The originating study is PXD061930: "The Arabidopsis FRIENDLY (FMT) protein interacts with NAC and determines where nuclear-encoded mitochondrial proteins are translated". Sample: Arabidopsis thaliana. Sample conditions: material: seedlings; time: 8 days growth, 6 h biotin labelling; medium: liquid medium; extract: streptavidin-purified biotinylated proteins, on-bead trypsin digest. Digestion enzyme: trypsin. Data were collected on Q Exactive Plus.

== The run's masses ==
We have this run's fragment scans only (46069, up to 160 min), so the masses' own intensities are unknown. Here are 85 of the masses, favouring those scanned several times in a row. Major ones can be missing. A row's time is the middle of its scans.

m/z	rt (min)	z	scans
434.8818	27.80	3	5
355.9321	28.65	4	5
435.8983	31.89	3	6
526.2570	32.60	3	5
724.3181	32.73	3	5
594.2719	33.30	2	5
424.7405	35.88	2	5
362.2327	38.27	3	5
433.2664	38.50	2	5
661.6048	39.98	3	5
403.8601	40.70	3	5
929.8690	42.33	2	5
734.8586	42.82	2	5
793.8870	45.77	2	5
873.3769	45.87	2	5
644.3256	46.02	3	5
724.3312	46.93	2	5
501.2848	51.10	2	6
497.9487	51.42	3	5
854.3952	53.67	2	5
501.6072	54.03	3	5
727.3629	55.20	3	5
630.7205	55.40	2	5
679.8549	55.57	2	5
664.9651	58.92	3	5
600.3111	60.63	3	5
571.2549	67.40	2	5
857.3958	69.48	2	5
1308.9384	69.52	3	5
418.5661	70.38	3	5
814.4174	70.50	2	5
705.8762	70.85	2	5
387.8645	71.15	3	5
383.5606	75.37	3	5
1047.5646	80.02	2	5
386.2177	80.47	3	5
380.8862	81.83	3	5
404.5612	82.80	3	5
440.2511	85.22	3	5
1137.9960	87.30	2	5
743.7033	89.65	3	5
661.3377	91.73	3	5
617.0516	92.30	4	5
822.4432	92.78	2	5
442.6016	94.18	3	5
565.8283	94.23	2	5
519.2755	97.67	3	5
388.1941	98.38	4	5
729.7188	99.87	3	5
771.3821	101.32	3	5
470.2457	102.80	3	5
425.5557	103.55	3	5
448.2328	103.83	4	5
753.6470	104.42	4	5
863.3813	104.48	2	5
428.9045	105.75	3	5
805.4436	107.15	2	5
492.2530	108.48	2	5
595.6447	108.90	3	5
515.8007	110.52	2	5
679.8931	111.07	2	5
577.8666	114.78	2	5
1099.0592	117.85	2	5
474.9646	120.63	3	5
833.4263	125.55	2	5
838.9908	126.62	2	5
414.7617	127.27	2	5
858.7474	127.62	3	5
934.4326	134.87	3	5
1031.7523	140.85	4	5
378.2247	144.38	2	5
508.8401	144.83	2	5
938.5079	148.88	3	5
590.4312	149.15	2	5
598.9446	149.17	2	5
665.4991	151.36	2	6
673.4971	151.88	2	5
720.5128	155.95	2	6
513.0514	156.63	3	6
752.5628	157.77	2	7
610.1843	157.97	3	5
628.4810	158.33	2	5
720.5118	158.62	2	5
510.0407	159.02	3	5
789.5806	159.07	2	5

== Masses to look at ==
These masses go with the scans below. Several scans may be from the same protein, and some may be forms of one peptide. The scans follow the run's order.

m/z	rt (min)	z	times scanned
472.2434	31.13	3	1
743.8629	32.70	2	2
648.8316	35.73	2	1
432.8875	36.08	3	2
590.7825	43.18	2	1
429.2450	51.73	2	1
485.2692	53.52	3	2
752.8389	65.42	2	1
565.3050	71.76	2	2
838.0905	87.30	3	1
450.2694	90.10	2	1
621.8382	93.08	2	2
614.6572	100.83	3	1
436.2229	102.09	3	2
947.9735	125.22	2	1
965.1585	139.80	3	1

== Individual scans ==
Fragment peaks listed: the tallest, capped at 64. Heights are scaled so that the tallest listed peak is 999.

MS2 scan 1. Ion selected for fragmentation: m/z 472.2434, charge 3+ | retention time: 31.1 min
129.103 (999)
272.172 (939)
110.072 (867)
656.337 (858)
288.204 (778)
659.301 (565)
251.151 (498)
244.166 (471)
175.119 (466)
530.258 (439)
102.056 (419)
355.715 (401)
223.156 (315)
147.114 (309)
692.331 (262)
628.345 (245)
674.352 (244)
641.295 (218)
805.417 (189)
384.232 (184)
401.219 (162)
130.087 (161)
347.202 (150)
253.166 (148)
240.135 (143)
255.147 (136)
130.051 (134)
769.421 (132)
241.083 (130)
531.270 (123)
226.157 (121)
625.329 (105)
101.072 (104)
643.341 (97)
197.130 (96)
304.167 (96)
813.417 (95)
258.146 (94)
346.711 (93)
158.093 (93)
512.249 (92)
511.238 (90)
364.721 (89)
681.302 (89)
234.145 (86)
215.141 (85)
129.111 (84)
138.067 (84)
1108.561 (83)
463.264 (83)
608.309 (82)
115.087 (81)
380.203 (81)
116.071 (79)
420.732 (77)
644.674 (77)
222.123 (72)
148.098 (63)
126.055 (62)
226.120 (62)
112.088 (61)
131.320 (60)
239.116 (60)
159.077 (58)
Assigned peaks: 101.07 [Q immonium]; 102.06 [a1]; 112.09 [R-NH3 immonium]; 158.09 [y1-NH3]; 175.12 [y1]; 240.14 [b2-H2O]; 255.15 [y2-NH3]; 258.15 [b2]; 272.17 [y2]; 401.22 [y3]; 512.25 [y4-H2O]; 530.26 [y4]; 625.33 [b5-H2O]; 641.30 [y5-H2O]; 643.34 [b5]; 659.30 [y5]
Proposed peptides:
1) EKKQEIEEEPR: 99%
Protein: BAG family molecular chaperone regulator 1 (BAG1, Q0WUQ1)

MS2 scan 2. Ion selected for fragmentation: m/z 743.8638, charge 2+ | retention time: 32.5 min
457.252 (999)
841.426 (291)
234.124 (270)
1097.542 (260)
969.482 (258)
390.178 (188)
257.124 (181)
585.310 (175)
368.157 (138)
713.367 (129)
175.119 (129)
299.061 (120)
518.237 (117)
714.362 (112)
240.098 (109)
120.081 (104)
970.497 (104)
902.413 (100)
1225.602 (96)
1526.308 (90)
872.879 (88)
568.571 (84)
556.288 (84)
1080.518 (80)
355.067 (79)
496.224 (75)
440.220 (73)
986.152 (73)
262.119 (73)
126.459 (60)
Assigned peaks: 120.08 [F immonium]; 175.12 [y1]; 234.12 [a2]; 257.12 [internal QQ]; 262.12 [b2]; 390.18 [b3]; 440.22 [y4-NH3]; 457.25 [y4]; 518.24 [b4]; 585.31 [y5]; 713.37 [y6]; 841.43 [y7]; 902.41 [b7]; 969.48 [y8]; 1080.52 [y9-NH3]; 1097.54 [y9]; 1225.60 [y10]
Proposed peptides:
1) NFQQQQQQPANR: 99%
Protein: hypothetical protein (At2g26920, A0A7G2ECQ2)

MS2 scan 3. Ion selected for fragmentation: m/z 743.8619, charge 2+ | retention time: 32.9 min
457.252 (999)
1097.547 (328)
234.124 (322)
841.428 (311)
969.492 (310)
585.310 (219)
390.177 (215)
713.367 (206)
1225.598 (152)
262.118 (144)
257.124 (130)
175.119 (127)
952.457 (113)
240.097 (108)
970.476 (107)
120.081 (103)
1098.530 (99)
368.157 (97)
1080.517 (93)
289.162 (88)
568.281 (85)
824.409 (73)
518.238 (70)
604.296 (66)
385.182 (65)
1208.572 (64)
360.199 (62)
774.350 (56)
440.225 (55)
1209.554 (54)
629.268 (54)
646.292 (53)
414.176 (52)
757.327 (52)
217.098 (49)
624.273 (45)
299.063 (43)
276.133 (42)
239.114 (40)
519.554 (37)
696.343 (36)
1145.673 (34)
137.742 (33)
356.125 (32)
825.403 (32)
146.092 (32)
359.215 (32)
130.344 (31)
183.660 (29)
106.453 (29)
Same precursor as scan 2 and at about the same time. Recurring here: that scan's y1, y4, y5, y6, y7, y8, y9 and y10.
Assigned peaks: 120.08 [F immonium]; 175.12 [y1]; 234.12 [a2]; 257.12 [internal QQ]; 262.12 [b2]; 276.13 [internal FQ]; 289.16 [y2]; 360.20 [y3]; 385.18 [internal QQQ]; 390.18 [b3]; 440.23 [y4-NH3]; 457.25 [y4]; 518.24 [b4]; 568.28 [y5-NH3]; 585.31 [y5]; 629.27 [b5-NH3]; 646.29 [b5]; 696.34 [y6-NH3]; 713.37 [y6]; 757.33 [b6-NH3]; 774.35 [b6]; 824.41 [y7-NH3]; 841.43 [y7]; 952.46 [y8-NH3]; 969.49 [y8]; 1080.52 [y9-NH3]; 1097.55 [y9]; 1208.57 [y10-NH3]; 1225.60 [y10]
Proposed peptides:
1) NFQQQQQQPANR: 99%
Protein: hypothetical protein (At2g26920, A0A7G2ECQ2)

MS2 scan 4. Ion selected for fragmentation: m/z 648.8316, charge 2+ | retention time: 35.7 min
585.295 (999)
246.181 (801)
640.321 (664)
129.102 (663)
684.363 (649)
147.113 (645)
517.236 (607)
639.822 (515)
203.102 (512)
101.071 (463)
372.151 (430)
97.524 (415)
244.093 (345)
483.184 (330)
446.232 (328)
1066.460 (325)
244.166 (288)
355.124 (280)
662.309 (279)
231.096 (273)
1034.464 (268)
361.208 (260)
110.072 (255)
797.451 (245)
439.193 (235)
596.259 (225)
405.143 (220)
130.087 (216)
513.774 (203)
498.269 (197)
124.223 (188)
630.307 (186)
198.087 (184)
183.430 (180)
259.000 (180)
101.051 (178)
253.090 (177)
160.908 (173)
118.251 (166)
Assigned peaks: 101.07 [a1]; 110.07 [H immonium]; 129.10 [y1-H2O]; 130.09 [y1-NH3]; 147.11 [y1]; 244.09 [b2]; 246.18 [y2]; 355.12 [b3-NH3]; 361.21 [y3]; 372.15 [b3]; 439.19 [internal VSHD]; 483.18 [b4-NH3]; 498.27 [y4]; 517.24 [b9-H2O++]; 585.30 [y5]; 639.82 [p-H2O++]; 640.32 [p-NH3++]; 684.36 [y6]; 797.45 [y7]; 1034.46 [b9-NH3]
Proposed peptides:
1) QDQQLVSHDVK: 99%
Protein: 60S ribosomal export protein NMD3 (AT9943_LOCUS6298, A0A7G2EB84)

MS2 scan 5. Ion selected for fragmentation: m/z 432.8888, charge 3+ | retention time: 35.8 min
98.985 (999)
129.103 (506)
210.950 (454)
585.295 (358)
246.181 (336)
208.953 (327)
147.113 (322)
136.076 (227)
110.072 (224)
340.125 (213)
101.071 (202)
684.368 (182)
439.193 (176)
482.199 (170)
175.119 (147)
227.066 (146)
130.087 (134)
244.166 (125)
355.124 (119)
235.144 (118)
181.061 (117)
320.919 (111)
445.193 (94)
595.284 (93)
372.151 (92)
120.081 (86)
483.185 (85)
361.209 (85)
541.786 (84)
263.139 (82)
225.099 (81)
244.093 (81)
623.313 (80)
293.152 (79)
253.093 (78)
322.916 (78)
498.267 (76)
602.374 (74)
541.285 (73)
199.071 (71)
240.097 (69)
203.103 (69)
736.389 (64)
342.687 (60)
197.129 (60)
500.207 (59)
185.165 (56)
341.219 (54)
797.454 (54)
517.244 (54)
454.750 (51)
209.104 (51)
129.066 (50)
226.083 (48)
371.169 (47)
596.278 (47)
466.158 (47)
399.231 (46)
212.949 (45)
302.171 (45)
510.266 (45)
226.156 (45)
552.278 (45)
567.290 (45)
Same neutral mass as scan 4, in a different charge state and at about the same time. The peaks in common include scan 4's b3, y1, y2, y3, y4, y5, y6 and y7.
Assigned peaks: 101.07 [a1]; 110.07 [H immonium]; 129.10 [y1-H2O]; 130.09 [y1-NH3]; 147.11 [y1]; 226.08 [b2-H2O]; 227.07 [b2-NH3]; 244.09 [b2]; 246.18 [y2]; 293.15 [y5++]; 340.13 [internal SHD]; 341.22 [internal QLV]; 342.69 [y6++]; 355.12 [b3-NH3]; 361.21 [y3]; 372.15 [b3]; 399.23 [y7++]; 439.19 [internal VSHD]; 454.75 [y8-NH3++]; 482.20 [b4-H2O]; 483.19 [b4-NH3]; 498.27 [y4]; 500.21 [b4]; 517.24 [b9-H2O++]; 567.29 [y5-H2O]; 585.30 [y5]; 595.28 [b5-H2O]; 684.37 [y6]; 797.45 [y7]
Proposed peptides:
1) QDQQLVSHDVK: 99%
Protein: 60S ribosomal export protein NMD3 (AT9943_LOCUS6298, A0A7G2EB84)

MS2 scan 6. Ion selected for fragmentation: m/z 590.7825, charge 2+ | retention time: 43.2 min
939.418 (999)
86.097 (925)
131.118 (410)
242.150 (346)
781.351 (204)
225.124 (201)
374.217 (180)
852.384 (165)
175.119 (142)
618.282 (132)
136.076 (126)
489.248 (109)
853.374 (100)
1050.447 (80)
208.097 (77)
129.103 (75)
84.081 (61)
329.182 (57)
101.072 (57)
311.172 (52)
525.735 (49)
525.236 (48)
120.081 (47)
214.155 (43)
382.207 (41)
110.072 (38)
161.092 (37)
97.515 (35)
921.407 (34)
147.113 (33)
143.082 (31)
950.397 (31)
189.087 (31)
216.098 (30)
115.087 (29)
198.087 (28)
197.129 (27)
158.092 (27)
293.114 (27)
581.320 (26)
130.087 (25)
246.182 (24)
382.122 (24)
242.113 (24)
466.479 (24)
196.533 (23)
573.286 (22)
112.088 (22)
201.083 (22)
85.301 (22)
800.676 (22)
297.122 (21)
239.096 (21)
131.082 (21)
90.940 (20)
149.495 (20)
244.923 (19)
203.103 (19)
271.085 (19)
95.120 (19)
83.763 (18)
Assigned peaks: 86.10 [L/I immonium]; 101.07 [Q immonium]; 112.09 [R-NH3 immonium]; 136.08 [Y immonium]; 158.09 [y1-NH3]; 175.12 [y1]; 198.09 [internal QS-H2O]; 214.16 [a2]; 216.10 [internal QS]; 225.12 [b2-NH3]; 242.15 [b2]; 293.11 [internal YE]; 311.17 [b3-H2O]; 329.18 [b3]; 374.22 [y3]; 382.21 [b4-H2O]; 489.25 [y4]; 525.24 [y9-H2O++]; 525.74 [y9-H2O++ iso1]; 618.28 [y5]; 781.35 [y6]; 852.38 [y7]; 921.41 [y8-H2O]; 939.42 [y8]; 1050.45 [y9-NH3]
Proposed peptides:
1) LQSAYEDAQR: 99%
Protein: YTH domain-containing family protein (Q9LNG4)

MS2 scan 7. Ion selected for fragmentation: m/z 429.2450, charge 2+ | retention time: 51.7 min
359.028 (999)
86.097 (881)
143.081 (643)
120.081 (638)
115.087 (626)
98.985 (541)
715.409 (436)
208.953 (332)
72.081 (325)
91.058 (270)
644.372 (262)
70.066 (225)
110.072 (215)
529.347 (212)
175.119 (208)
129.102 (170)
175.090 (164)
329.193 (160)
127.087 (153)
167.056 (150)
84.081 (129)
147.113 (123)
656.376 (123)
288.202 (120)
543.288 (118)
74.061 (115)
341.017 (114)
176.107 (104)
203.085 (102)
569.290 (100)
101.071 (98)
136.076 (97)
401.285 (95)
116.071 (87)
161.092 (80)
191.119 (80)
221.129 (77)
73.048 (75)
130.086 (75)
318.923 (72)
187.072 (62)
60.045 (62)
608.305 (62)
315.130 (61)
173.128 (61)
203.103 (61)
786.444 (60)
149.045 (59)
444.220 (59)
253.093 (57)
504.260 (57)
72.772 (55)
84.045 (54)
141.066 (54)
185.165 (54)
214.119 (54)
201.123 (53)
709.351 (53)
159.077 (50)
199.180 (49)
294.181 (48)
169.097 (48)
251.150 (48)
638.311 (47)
Assigned peaks: 84.05 [Q-NH3 immonium]; 86.10 [L/I immonium]; 101.07 [Q immonium]; 115.09 [a2]; 143.08 [b2]; 175.12 [y1]; 214.12 [b3]; 288.20 [y2]; 315.13 [internal ADQ]; 401.29 [y3]; 529.35 [y4]; 644.37 [y5]; 715.41 [y6]; 786.44 [y7]
Proposed peptides:
1) AAADQILR: 99%
Protein: Protein EXPORTIN 1A (XPO1, Q9SMV6)

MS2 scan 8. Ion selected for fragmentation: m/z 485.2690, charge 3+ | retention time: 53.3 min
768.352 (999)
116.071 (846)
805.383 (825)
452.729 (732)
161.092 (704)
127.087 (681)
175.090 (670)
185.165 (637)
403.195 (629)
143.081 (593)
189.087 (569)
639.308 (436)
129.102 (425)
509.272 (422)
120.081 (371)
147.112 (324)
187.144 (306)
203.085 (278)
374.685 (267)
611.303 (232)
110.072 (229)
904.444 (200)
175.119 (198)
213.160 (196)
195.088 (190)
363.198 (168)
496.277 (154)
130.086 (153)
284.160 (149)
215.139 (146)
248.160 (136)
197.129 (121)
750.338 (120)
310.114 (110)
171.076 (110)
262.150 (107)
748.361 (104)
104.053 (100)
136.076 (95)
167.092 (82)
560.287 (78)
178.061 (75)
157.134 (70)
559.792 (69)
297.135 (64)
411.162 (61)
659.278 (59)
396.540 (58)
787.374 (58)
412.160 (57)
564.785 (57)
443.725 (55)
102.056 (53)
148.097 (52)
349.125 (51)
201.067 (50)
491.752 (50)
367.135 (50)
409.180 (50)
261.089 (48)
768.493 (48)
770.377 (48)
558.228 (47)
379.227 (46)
Assigned peaks: none
Proposed peptides: not identified

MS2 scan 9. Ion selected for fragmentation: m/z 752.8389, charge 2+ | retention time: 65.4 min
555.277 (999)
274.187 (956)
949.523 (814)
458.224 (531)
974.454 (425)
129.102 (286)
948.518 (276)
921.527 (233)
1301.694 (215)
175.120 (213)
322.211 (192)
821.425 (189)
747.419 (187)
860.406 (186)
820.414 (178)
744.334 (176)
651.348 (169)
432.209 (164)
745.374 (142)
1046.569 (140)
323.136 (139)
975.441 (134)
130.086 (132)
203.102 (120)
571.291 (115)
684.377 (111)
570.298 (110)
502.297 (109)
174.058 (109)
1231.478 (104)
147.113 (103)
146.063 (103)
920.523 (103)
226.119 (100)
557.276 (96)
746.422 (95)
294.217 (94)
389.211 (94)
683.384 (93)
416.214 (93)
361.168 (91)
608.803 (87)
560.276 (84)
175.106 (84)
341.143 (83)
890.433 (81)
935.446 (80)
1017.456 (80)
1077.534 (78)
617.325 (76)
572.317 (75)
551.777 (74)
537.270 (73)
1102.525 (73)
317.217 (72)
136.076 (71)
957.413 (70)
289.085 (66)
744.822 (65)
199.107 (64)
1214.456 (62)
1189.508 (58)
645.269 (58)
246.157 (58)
Assigned peaks: 146.06 [a1]; 174.06 [b1]; 175.12 [y1]; 274.19 [y2]; 289.09 [b2]; 389.21 [y3]; 502.30 [y4]; 551.78 [y9++]; 608.80 [y10++]; 617.33 [y5]; 645.27 [b5]; 744.33 [p-NH3++]; 745.37 [y6]; 860.41 [y7]; 957.41 [y8-NH3]; 974.45 [y8]; 1214.46 [b10-NH3]; 1231.48 [b10]
Proposed peptides:
1) [+42.0106]-MDNKNDQDIDVR: 99%
Protein: hypothetical protein (AT9943_LOCUS19789, A0A7G2FCY5)

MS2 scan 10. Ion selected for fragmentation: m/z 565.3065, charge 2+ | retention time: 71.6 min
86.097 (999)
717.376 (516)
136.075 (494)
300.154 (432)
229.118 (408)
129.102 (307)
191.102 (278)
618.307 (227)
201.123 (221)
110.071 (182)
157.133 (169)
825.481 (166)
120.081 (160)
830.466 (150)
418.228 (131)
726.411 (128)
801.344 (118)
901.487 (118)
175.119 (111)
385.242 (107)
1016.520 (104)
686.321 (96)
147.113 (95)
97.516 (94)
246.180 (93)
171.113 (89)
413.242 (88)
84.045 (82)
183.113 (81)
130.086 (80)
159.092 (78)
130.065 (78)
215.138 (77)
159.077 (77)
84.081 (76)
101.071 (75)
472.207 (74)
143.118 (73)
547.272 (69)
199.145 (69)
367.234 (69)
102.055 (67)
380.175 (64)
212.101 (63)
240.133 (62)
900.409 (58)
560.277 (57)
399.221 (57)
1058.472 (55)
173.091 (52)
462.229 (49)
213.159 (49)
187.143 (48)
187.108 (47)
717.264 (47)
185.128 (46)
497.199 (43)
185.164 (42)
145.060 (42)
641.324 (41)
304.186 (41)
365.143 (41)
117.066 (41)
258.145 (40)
Assigned peaks: 84.05 [E-H2O immonium]; 84.08 [K-NH3 immonium]; 86.10 [L/I immonium]; 102.06 [E immonium]; 129.10 [y1-H2O]; 130.09 [y1-NH3]; 143.12 [internal VA-CO]; 147.11 [y1]; 157.13 [internal AI-CO]; 171.11 [internal VA]; 185.13 [internal AI]; 185.16 [internal IV-CO]; 201.12 [a2]; 213.16 [internal IV]; 229.12 [b2]; 246.18 [y2]; 300.15 [b3]; 385.24 [a4]; 399.22 [internal DAIV]; 413.24 [b4]; 418.23 [y4]; 547.27 [y5]; 618.31 [y6]; 717.38 [y7]; 830.47 [y8]; 901.49 [y9]; 1016.52 [y10]
Proposed peptides:
1) LDAIVAEGDVK: 99%
Protein: BAG family molecular chaperone regulator 1 (BAG1, Q0WUQ1)
Probable second peptide in the scan: GSYGVVASAVDSHTGER, 3+, precursor 564.60. Ions: 145.06 [b2]; 175.12 [y1]; 365.14 [b4]; 462.23 [y4]; 686.32 [y6]; 801.34 [y7]; 900.41 [y8]

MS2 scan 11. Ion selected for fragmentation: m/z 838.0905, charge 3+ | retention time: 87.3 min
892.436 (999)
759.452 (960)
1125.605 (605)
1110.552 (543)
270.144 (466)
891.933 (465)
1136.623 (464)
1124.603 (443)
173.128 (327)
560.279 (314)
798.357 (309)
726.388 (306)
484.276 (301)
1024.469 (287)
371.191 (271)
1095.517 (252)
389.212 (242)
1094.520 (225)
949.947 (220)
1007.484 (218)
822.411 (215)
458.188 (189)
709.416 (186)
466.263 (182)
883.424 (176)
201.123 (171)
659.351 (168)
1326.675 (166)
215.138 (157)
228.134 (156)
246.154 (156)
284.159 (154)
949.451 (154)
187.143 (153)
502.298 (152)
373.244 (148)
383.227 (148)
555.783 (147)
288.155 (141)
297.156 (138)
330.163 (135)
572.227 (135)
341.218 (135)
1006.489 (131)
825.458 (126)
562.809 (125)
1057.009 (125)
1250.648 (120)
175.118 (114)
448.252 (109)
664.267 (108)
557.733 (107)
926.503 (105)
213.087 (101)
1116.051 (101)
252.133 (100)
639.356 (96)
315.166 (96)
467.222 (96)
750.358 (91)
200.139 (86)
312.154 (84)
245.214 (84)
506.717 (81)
Assigned peaks: 173.13 [a2]; 201.12 [b2]; 270.14 [b3-H2O]; 288.16 [b3]; 312.15 [internal TID-H2O]; 330.16 [internal TID]; 383.23 [b4-H2O]; 389.21 [y3]; 458.19 [internal PSGTD]; 484.28 [b5-H2O]; 502.30 [y4]; 562.81 [y10++]; 639.36 [y5]; 726.39 [y6]; 825.46 [y7]; 883.42 [y17-NH3++]; 891.93 [y17++]; 926.50 [y8]; 949.45 [y18++]; 949.95 [y18++ iso1]; 1124.60 [y10]; 1125.61 [y10 iso1]
Proposed peptides:
1) ISSLTIDPSGTDSNPTTVSHLNQK: 90%
Protein: YTH domain-containing family protein (Q9LNG4)

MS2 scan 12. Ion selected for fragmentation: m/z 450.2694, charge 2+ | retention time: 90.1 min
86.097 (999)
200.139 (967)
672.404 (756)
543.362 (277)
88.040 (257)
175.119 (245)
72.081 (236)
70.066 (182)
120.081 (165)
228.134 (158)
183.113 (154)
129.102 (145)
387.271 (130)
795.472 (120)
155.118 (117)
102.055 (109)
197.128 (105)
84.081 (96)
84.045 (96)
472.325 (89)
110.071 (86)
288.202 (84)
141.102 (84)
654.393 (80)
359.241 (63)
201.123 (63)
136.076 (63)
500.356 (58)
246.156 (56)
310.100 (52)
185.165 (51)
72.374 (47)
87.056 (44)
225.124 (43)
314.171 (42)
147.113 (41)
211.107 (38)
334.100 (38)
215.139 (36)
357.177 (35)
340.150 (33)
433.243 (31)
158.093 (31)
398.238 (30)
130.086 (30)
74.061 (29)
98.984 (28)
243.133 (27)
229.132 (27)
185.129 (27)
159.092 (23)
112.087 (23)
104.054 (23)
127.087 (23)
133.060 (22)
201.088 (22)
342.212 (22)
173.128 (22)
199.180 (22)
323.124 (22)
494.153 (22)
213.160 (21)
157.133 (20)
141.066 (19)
Assigned peaks: 84.05 [E-H2O immonium]; 86.10 [L/I immonium]; 87.06 [a1]; 102.06 [E immonium]; 112.09 [R-NH3 immonium]; 157.13 [internal AL-CO]; 158.09 [y1-NH3]; 175.12 [y1]; 185.13 [internal AL]; 200.14 [a2]; 201.09 [internal EA]; 211.11 [b2-NH3]; 215.14 [internal IE-CO]; 225.12 [internal IE-H2O]; 228.13 [b2]; 229.13 [y2-NH3]; 243.13 [internal IE]; 246.16 [y2]; 314.17 [internal IEA]; 340.15 [b3-NH3]; 342.21 [y3-NH3]; 357.18 [b3]; 359.24 [y3]; 472.33 [y4]; 543.36 [y5]; 672.40 [y6]
Proposed peptides:
1) NIEALLAR: 99%
Protein: 3-dehydroquinate synthase, chloroplastic (DHQS, Q8VYV7)

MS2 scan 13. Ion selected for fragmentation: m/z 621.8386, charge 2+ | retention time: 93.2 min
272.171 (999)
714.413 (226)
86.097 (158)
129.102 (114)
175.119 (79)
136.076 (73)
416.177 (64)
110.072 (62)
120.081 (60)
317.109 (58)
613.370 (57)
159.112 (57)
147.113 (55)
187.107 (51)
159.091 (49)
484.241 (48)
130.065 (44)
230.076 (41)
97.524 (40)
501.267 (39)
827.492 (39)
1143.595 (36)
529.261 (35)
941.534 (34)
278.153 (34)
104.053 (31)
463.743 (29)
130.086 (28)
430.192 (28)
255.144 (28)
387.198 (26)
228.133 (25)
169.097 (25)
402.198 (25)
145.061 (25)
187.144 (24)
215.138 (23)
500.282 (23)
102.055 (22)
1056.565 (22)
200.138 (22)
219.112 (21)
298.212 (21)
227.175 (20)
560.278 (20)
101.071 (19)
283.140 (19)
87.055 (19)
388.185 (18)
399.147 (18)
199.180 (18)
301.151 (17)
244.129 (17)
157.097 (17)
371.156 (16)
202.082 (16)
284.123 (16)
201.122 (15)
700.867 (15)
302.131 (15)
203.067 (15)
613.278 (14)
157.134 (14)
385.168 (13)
Assigned peaks: 86.10 [L/I immonium]; 87.06 [N immonium]; 159.11 [a2]; 169.10 [b2-H2O]; 175.12 [y1]; 187.11 [b2]; 187.14 [internal IT-CO]; 199.18 [internal LL-CO]; 200.14 [internal NI-CO]; 202.08 [internal DN-CO]; 203.07 [internal SD]; 215.14 [internal IT]; 227.18 [internal LL]; 228.13 [internal NI]; 230.08 [internal DN]; 255.14 [y2-NH3]; 272.17 [y2]; 284.12 [b3-H2O]; 302.13 [b3]; 317.11 [internal SDN]; 387.20 [y3]; 388.19 [a4]; 399.15 [b4-NH3]; 416.18 [b4]; 430.19 [internal SDNI]; 500.28 [y4]; 501.27 [a5]; 529.26 [b5]; 613.28 [b6-NH3]; 613.37 [y5]; 714.41 [y6]; 827.49 [y7]; 941.53 [y8]; 1056.57 [y9]; 1143.60 [y10]
Proposed peptides:
1) VSDNITLLDPR: 99%
Protein: 60S ribosomal export protein NMD3 (AT9943_LOCUS6298, A0A7G2EB84)

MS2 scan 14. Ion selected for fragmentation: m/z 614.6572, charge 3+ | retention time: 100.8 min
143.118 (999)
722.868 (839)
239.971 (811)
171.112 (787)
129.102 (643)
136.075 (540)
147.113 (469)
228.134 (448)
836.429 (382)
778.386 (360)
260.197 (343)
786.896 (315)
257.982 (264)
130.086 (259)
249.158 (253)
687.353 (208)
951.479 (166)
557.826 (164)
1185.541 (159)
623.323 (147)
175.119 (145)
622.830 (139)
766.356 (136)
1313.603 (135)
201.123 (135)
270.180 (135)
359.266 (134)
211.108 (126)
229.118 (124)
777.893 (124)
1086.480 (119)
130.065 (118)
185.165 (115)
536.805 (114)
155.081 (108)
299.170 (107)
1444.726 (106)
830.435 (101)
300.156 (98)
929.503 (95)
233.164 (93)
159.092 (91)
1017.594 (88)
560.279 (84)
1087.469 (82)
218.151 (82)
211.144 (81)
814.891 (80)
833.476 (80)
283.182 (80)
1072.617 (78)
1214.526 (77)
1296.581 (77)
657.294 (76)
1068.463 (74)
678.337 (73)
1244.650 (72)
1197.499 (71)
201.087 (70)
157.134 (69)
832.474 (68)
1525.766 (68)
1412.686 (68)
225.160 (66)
Assigned peaks: 129.10 [y1-H2O]; 130.09 [y1-NH3]; 143.12 [a2]; 147.11 [y1]; 171.11 [b2]; 201.09 [internal AE]; 201.12 [internal DL-CO]; 228.13 [internal VQ]; 229.12 [internal DL]; 260.20 [y2]; 270.18 [b3]; 299.17 [internal VQA]; 359.27 [y3]; 536.81 [y9++]; 622.83 [y11++]; 678.34 [y12-H2O++]; 687.35 [y12++]; 722.87 [y13++]; 777.89 [y14-H2O++]; 778.39 [y14-NH3++]; 786.90 [y14++]; 836.43 [y15++]; 1244.65 [y11]; 1444.73 [y13]
Proposed peptides:
1) AVVQAEGDLDRAEEVLK: 99%
Protein: hypothetical protein (At2g26920, A0A7G2ECQ2)

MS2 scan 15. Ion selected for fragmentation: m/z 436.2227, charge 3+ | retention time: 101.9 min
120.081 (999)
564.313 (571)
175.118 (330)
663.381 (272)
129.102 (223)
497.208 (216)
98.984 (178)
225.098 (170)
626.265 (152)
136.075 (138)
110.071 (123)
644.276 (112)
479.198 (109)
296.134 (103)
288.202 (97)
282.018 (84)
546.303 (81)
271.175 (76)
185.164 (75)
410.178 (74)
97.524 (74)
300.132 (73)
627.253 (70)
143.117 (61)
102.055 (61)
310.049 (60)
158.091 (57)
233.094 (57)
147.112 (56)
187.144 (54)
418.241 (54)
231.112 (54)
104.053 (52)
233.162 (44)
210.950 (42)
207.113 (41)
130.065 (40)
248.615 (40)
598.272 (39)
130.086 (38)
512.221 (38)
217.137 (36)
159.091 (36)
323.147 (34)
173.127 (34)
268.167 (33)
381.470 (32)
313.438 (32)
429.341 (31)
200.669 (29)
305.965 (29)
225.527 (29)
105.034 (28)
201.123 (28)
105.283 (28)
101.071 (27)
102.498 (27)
Assigned peaks: 102.06 [E immonium]; 110.07 [H immonium]; 120.08 [F immonium]; 158.09 [y1-NH3]; 175.12 [y1]; 225.10 [b2]; 271.18 [y2-NH3]; 288.20 [y2]; 296.13 [b3]; 323.15 [internal HAN]; 410.18 [b4]; 418.24 [y3-NH3]; 479.20 [b5-H2O]; 497.21 [b5]; 546.30 [y4-H2O]; 564.31 [y4]; 626.27 [b6-H2O]; 627.25 [b6-NH3]; 644.28 [b6]; 663.38 [y5]
Proposed peptides:
1) SHANSFVEFLR: 99%
Protein: 60S ribosomal export protein NMD3 (AT9943_LOCUS6298, A0A7G2EB84)

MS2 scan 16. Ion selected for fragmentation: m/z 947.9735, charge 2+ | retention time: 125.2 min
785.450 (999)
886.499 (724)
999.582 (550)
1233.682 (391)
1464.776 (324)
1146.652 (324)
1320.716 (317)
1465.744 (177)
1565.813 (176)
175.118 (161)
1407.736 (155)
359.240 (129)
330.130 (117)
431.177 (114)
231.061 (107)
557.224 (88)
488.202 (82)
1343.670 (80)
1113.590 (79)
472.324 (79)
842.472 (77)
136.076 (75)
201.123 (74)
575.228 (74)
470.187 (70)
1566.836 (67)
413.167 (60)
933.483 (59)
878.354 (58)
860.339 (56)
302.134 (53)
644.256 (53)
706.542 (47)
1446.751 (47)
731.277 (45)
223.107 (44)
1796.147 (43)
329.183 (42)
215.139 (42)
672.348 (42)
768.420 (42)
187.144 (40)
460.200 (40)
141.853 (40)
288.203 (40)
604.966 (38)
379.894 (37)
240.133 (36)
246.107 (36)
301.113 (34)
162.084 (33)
Assigned peaks: 175.12 [y1]; 187.14 [internal LT-CO]; 201.12 [internal VT]; 215.14 [internal LT]; 231.06 [b2]; 246.11 [internal TGS]; 288.20 [y2]; 302.13 [a3]; 330.13 [b3]; 359.24 [y3]; 413.17 [b4-H2O]; 431.18 [b4]; 470.19 [b5-H2O]; 472.32 [y4]; 488.20 [b5]; 557.22 [b6-H2O]; 575.23 [b6]; 644.26 [b7-H2O]; 731.28 [b8-H2O]; 768.42 [y7-NH3]; 785.45 [y7]; 878.35 [b9-H2O]; 886.50 [y8]; 999.58 [y9]; 1146.65 [y10]; 1233.68 [y11]; 1320.72 [y12]; 1407.74 [y13]; 1446.75 [y14-H2O]; 1464.78 [y14]; 1565.81 [y15]
Proposed peptides:
1) DDVTGSSSFLTPSEIAIR: 99%
Protein: Indole glucosinolate O-methyltransferase 5 (IGMT5, Q9SRD4)

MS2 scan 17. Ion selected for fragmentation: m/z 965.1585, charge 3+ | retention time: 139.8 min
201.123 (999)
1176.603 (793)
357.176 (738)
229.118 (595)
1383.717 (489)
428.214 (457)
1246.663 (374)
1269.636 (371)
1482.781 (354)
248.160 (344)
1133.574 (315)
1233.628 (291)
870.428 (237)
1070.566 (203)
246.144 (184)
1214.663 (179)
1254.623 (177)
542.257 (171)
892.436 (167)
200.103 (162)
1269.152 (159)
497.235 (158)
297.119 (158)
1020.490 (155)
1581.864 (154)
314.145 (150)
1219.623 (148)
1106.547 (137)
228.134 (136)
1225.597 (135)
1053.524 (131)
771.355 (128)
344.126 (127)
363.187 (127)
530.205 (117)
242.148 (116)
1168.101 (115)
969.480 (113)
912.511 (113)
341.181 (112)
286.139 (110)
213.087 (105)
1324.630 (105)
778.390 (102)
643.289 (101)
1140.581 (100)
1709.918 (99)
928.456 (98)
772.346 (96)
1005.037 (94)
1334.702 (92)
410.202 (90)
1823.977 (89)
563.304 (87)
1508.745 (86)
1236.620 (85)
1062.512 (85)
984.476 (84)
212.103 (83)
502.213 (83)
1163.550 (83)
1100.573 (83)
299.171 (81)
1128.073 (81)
Assigned peaks: 200.10 [internal QA]; 201.12 [a2]; 212.10 [internal NP]; 213.09 [internal PD]; 228.13 [internal QV]; 229.12 [b2]; 242.15 [internal LQ]; 248.16 [y2]; 314.15 [internal QAN]; 344.13 [internal PDM]; 357.18 [b3]; 363.19 [y3]; 410.20 [b4-H2O]; 428.21 [b4]; 530.21 [internal PDMW]; 542.26 [b5]; 563.30 [y5]; 643.29 [internal PDMWL]; 778.39 [y7]; 892.44 [y8]; 1005.04 [y17++]; 1020.49 [y9]; 1070.57 [y18++]; 1128.07 [y19++]; 1133.57 [y10]; 1168.10 [y20-NH3++]; 1176.60 [y20++]; 1233.63 [y21++]; 1246.66 [y11]; 1269.15 [y22++]; 1383.72 [y12]; 1482.78 [y13]; 1581.86 [y14]; 1709.92 [y15]
Proposed peptides:
1) DLQANPDMWLQVVHILQNTNSLDTK: 99%
Protein: Protein EXPORTIN 1A (XPO1, Q9SMV6)

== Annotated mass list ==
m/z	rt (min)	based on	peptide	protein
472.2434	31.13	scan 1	EKKQEIEEEPR	BAG1
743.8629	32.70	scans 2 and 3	NFQQQQQQPANR	hypothetical protein (A0A7G2ECQ2)
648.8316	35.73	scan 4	QDQQLVSHDVK	60S ribosomal export protein NMD3 (A0A7G2EB84)
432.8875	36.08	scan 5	QDQQLVSHDVK	60S ribosomal export protein NMD3 (A0A7G2EB84)
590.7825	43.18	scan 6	LQSAYEDAQR	YTH domain-containing family protein (Q9LNG4)
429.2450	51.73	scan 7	AAADQILR	XPO1
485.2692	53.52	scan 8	not assigned	-
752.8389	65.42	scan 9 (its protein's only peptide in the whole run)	[+42.0106]-MDNKNDQDIDVR	hypothetical protein (A0A7G2FCY5) (rests on one peptide)
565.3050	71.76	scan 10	LDAIVAEGDVK	BAG1
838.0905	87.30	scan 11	ISSLTIDPSGTDSNPTTVSHLNQK	YTH domain-containing family protein (Q9LNG4)
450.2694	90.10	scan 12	NIEALLAR	DHQS
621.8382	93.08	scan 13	VSDNITLLDPR	60S ribosomal export protein NMD3 (A0A7G2EB84)
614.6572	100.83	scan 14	AVVQAEGDLDRAEEVLK	hypothetical protein (A0A7G2ECQ2)
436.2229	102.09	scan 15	SHANSFVEFLR	60S ribosomal export protein NMD3 (A0A7G2EB84)
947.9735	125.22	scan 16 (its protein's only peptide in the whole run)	DDVTGSSSFLTPSEIAIR	IGMT5 (rests on one peptide)
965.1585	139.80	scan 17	DLQANPDMWLQVVHILQNTNSLDTK	XPO1

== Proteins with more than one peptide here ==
- Scans 1 and 10: 2 peptides of BAG family molecular chaperone regulator 1 (BAG1, Q0WUQ1). These scans cover residues 207-217 and 286-296 of its 342 residues.
- Scans 2, 3 and 14: 2 peptides of hypothetical protein (At2g26920, A0A7G2ECQ2). These scans cover residues 239-255 and 396-407 of its 646 residues.
- Scans 4, 5, 13 and 15: 3 peptides of 60S ribosomal export protein NMD3 (AT9943_LOCUS6298, A0A7G2EB84). These scans cover residues 328-338, 347-357 and 402-412 of its 637 residues.
- Scans 6 and 11: 2 peptides of YTH domain-containing family protein (Q9LNG4). These scans cover residues 353-362 and 585-608 of its 664 residues.
- Scans 7 and 17: 2 peptides of Protein EXPORTIN 1A (XPO1, Q9SMV6). These scans cover residues 35-67 of its 1075 residues.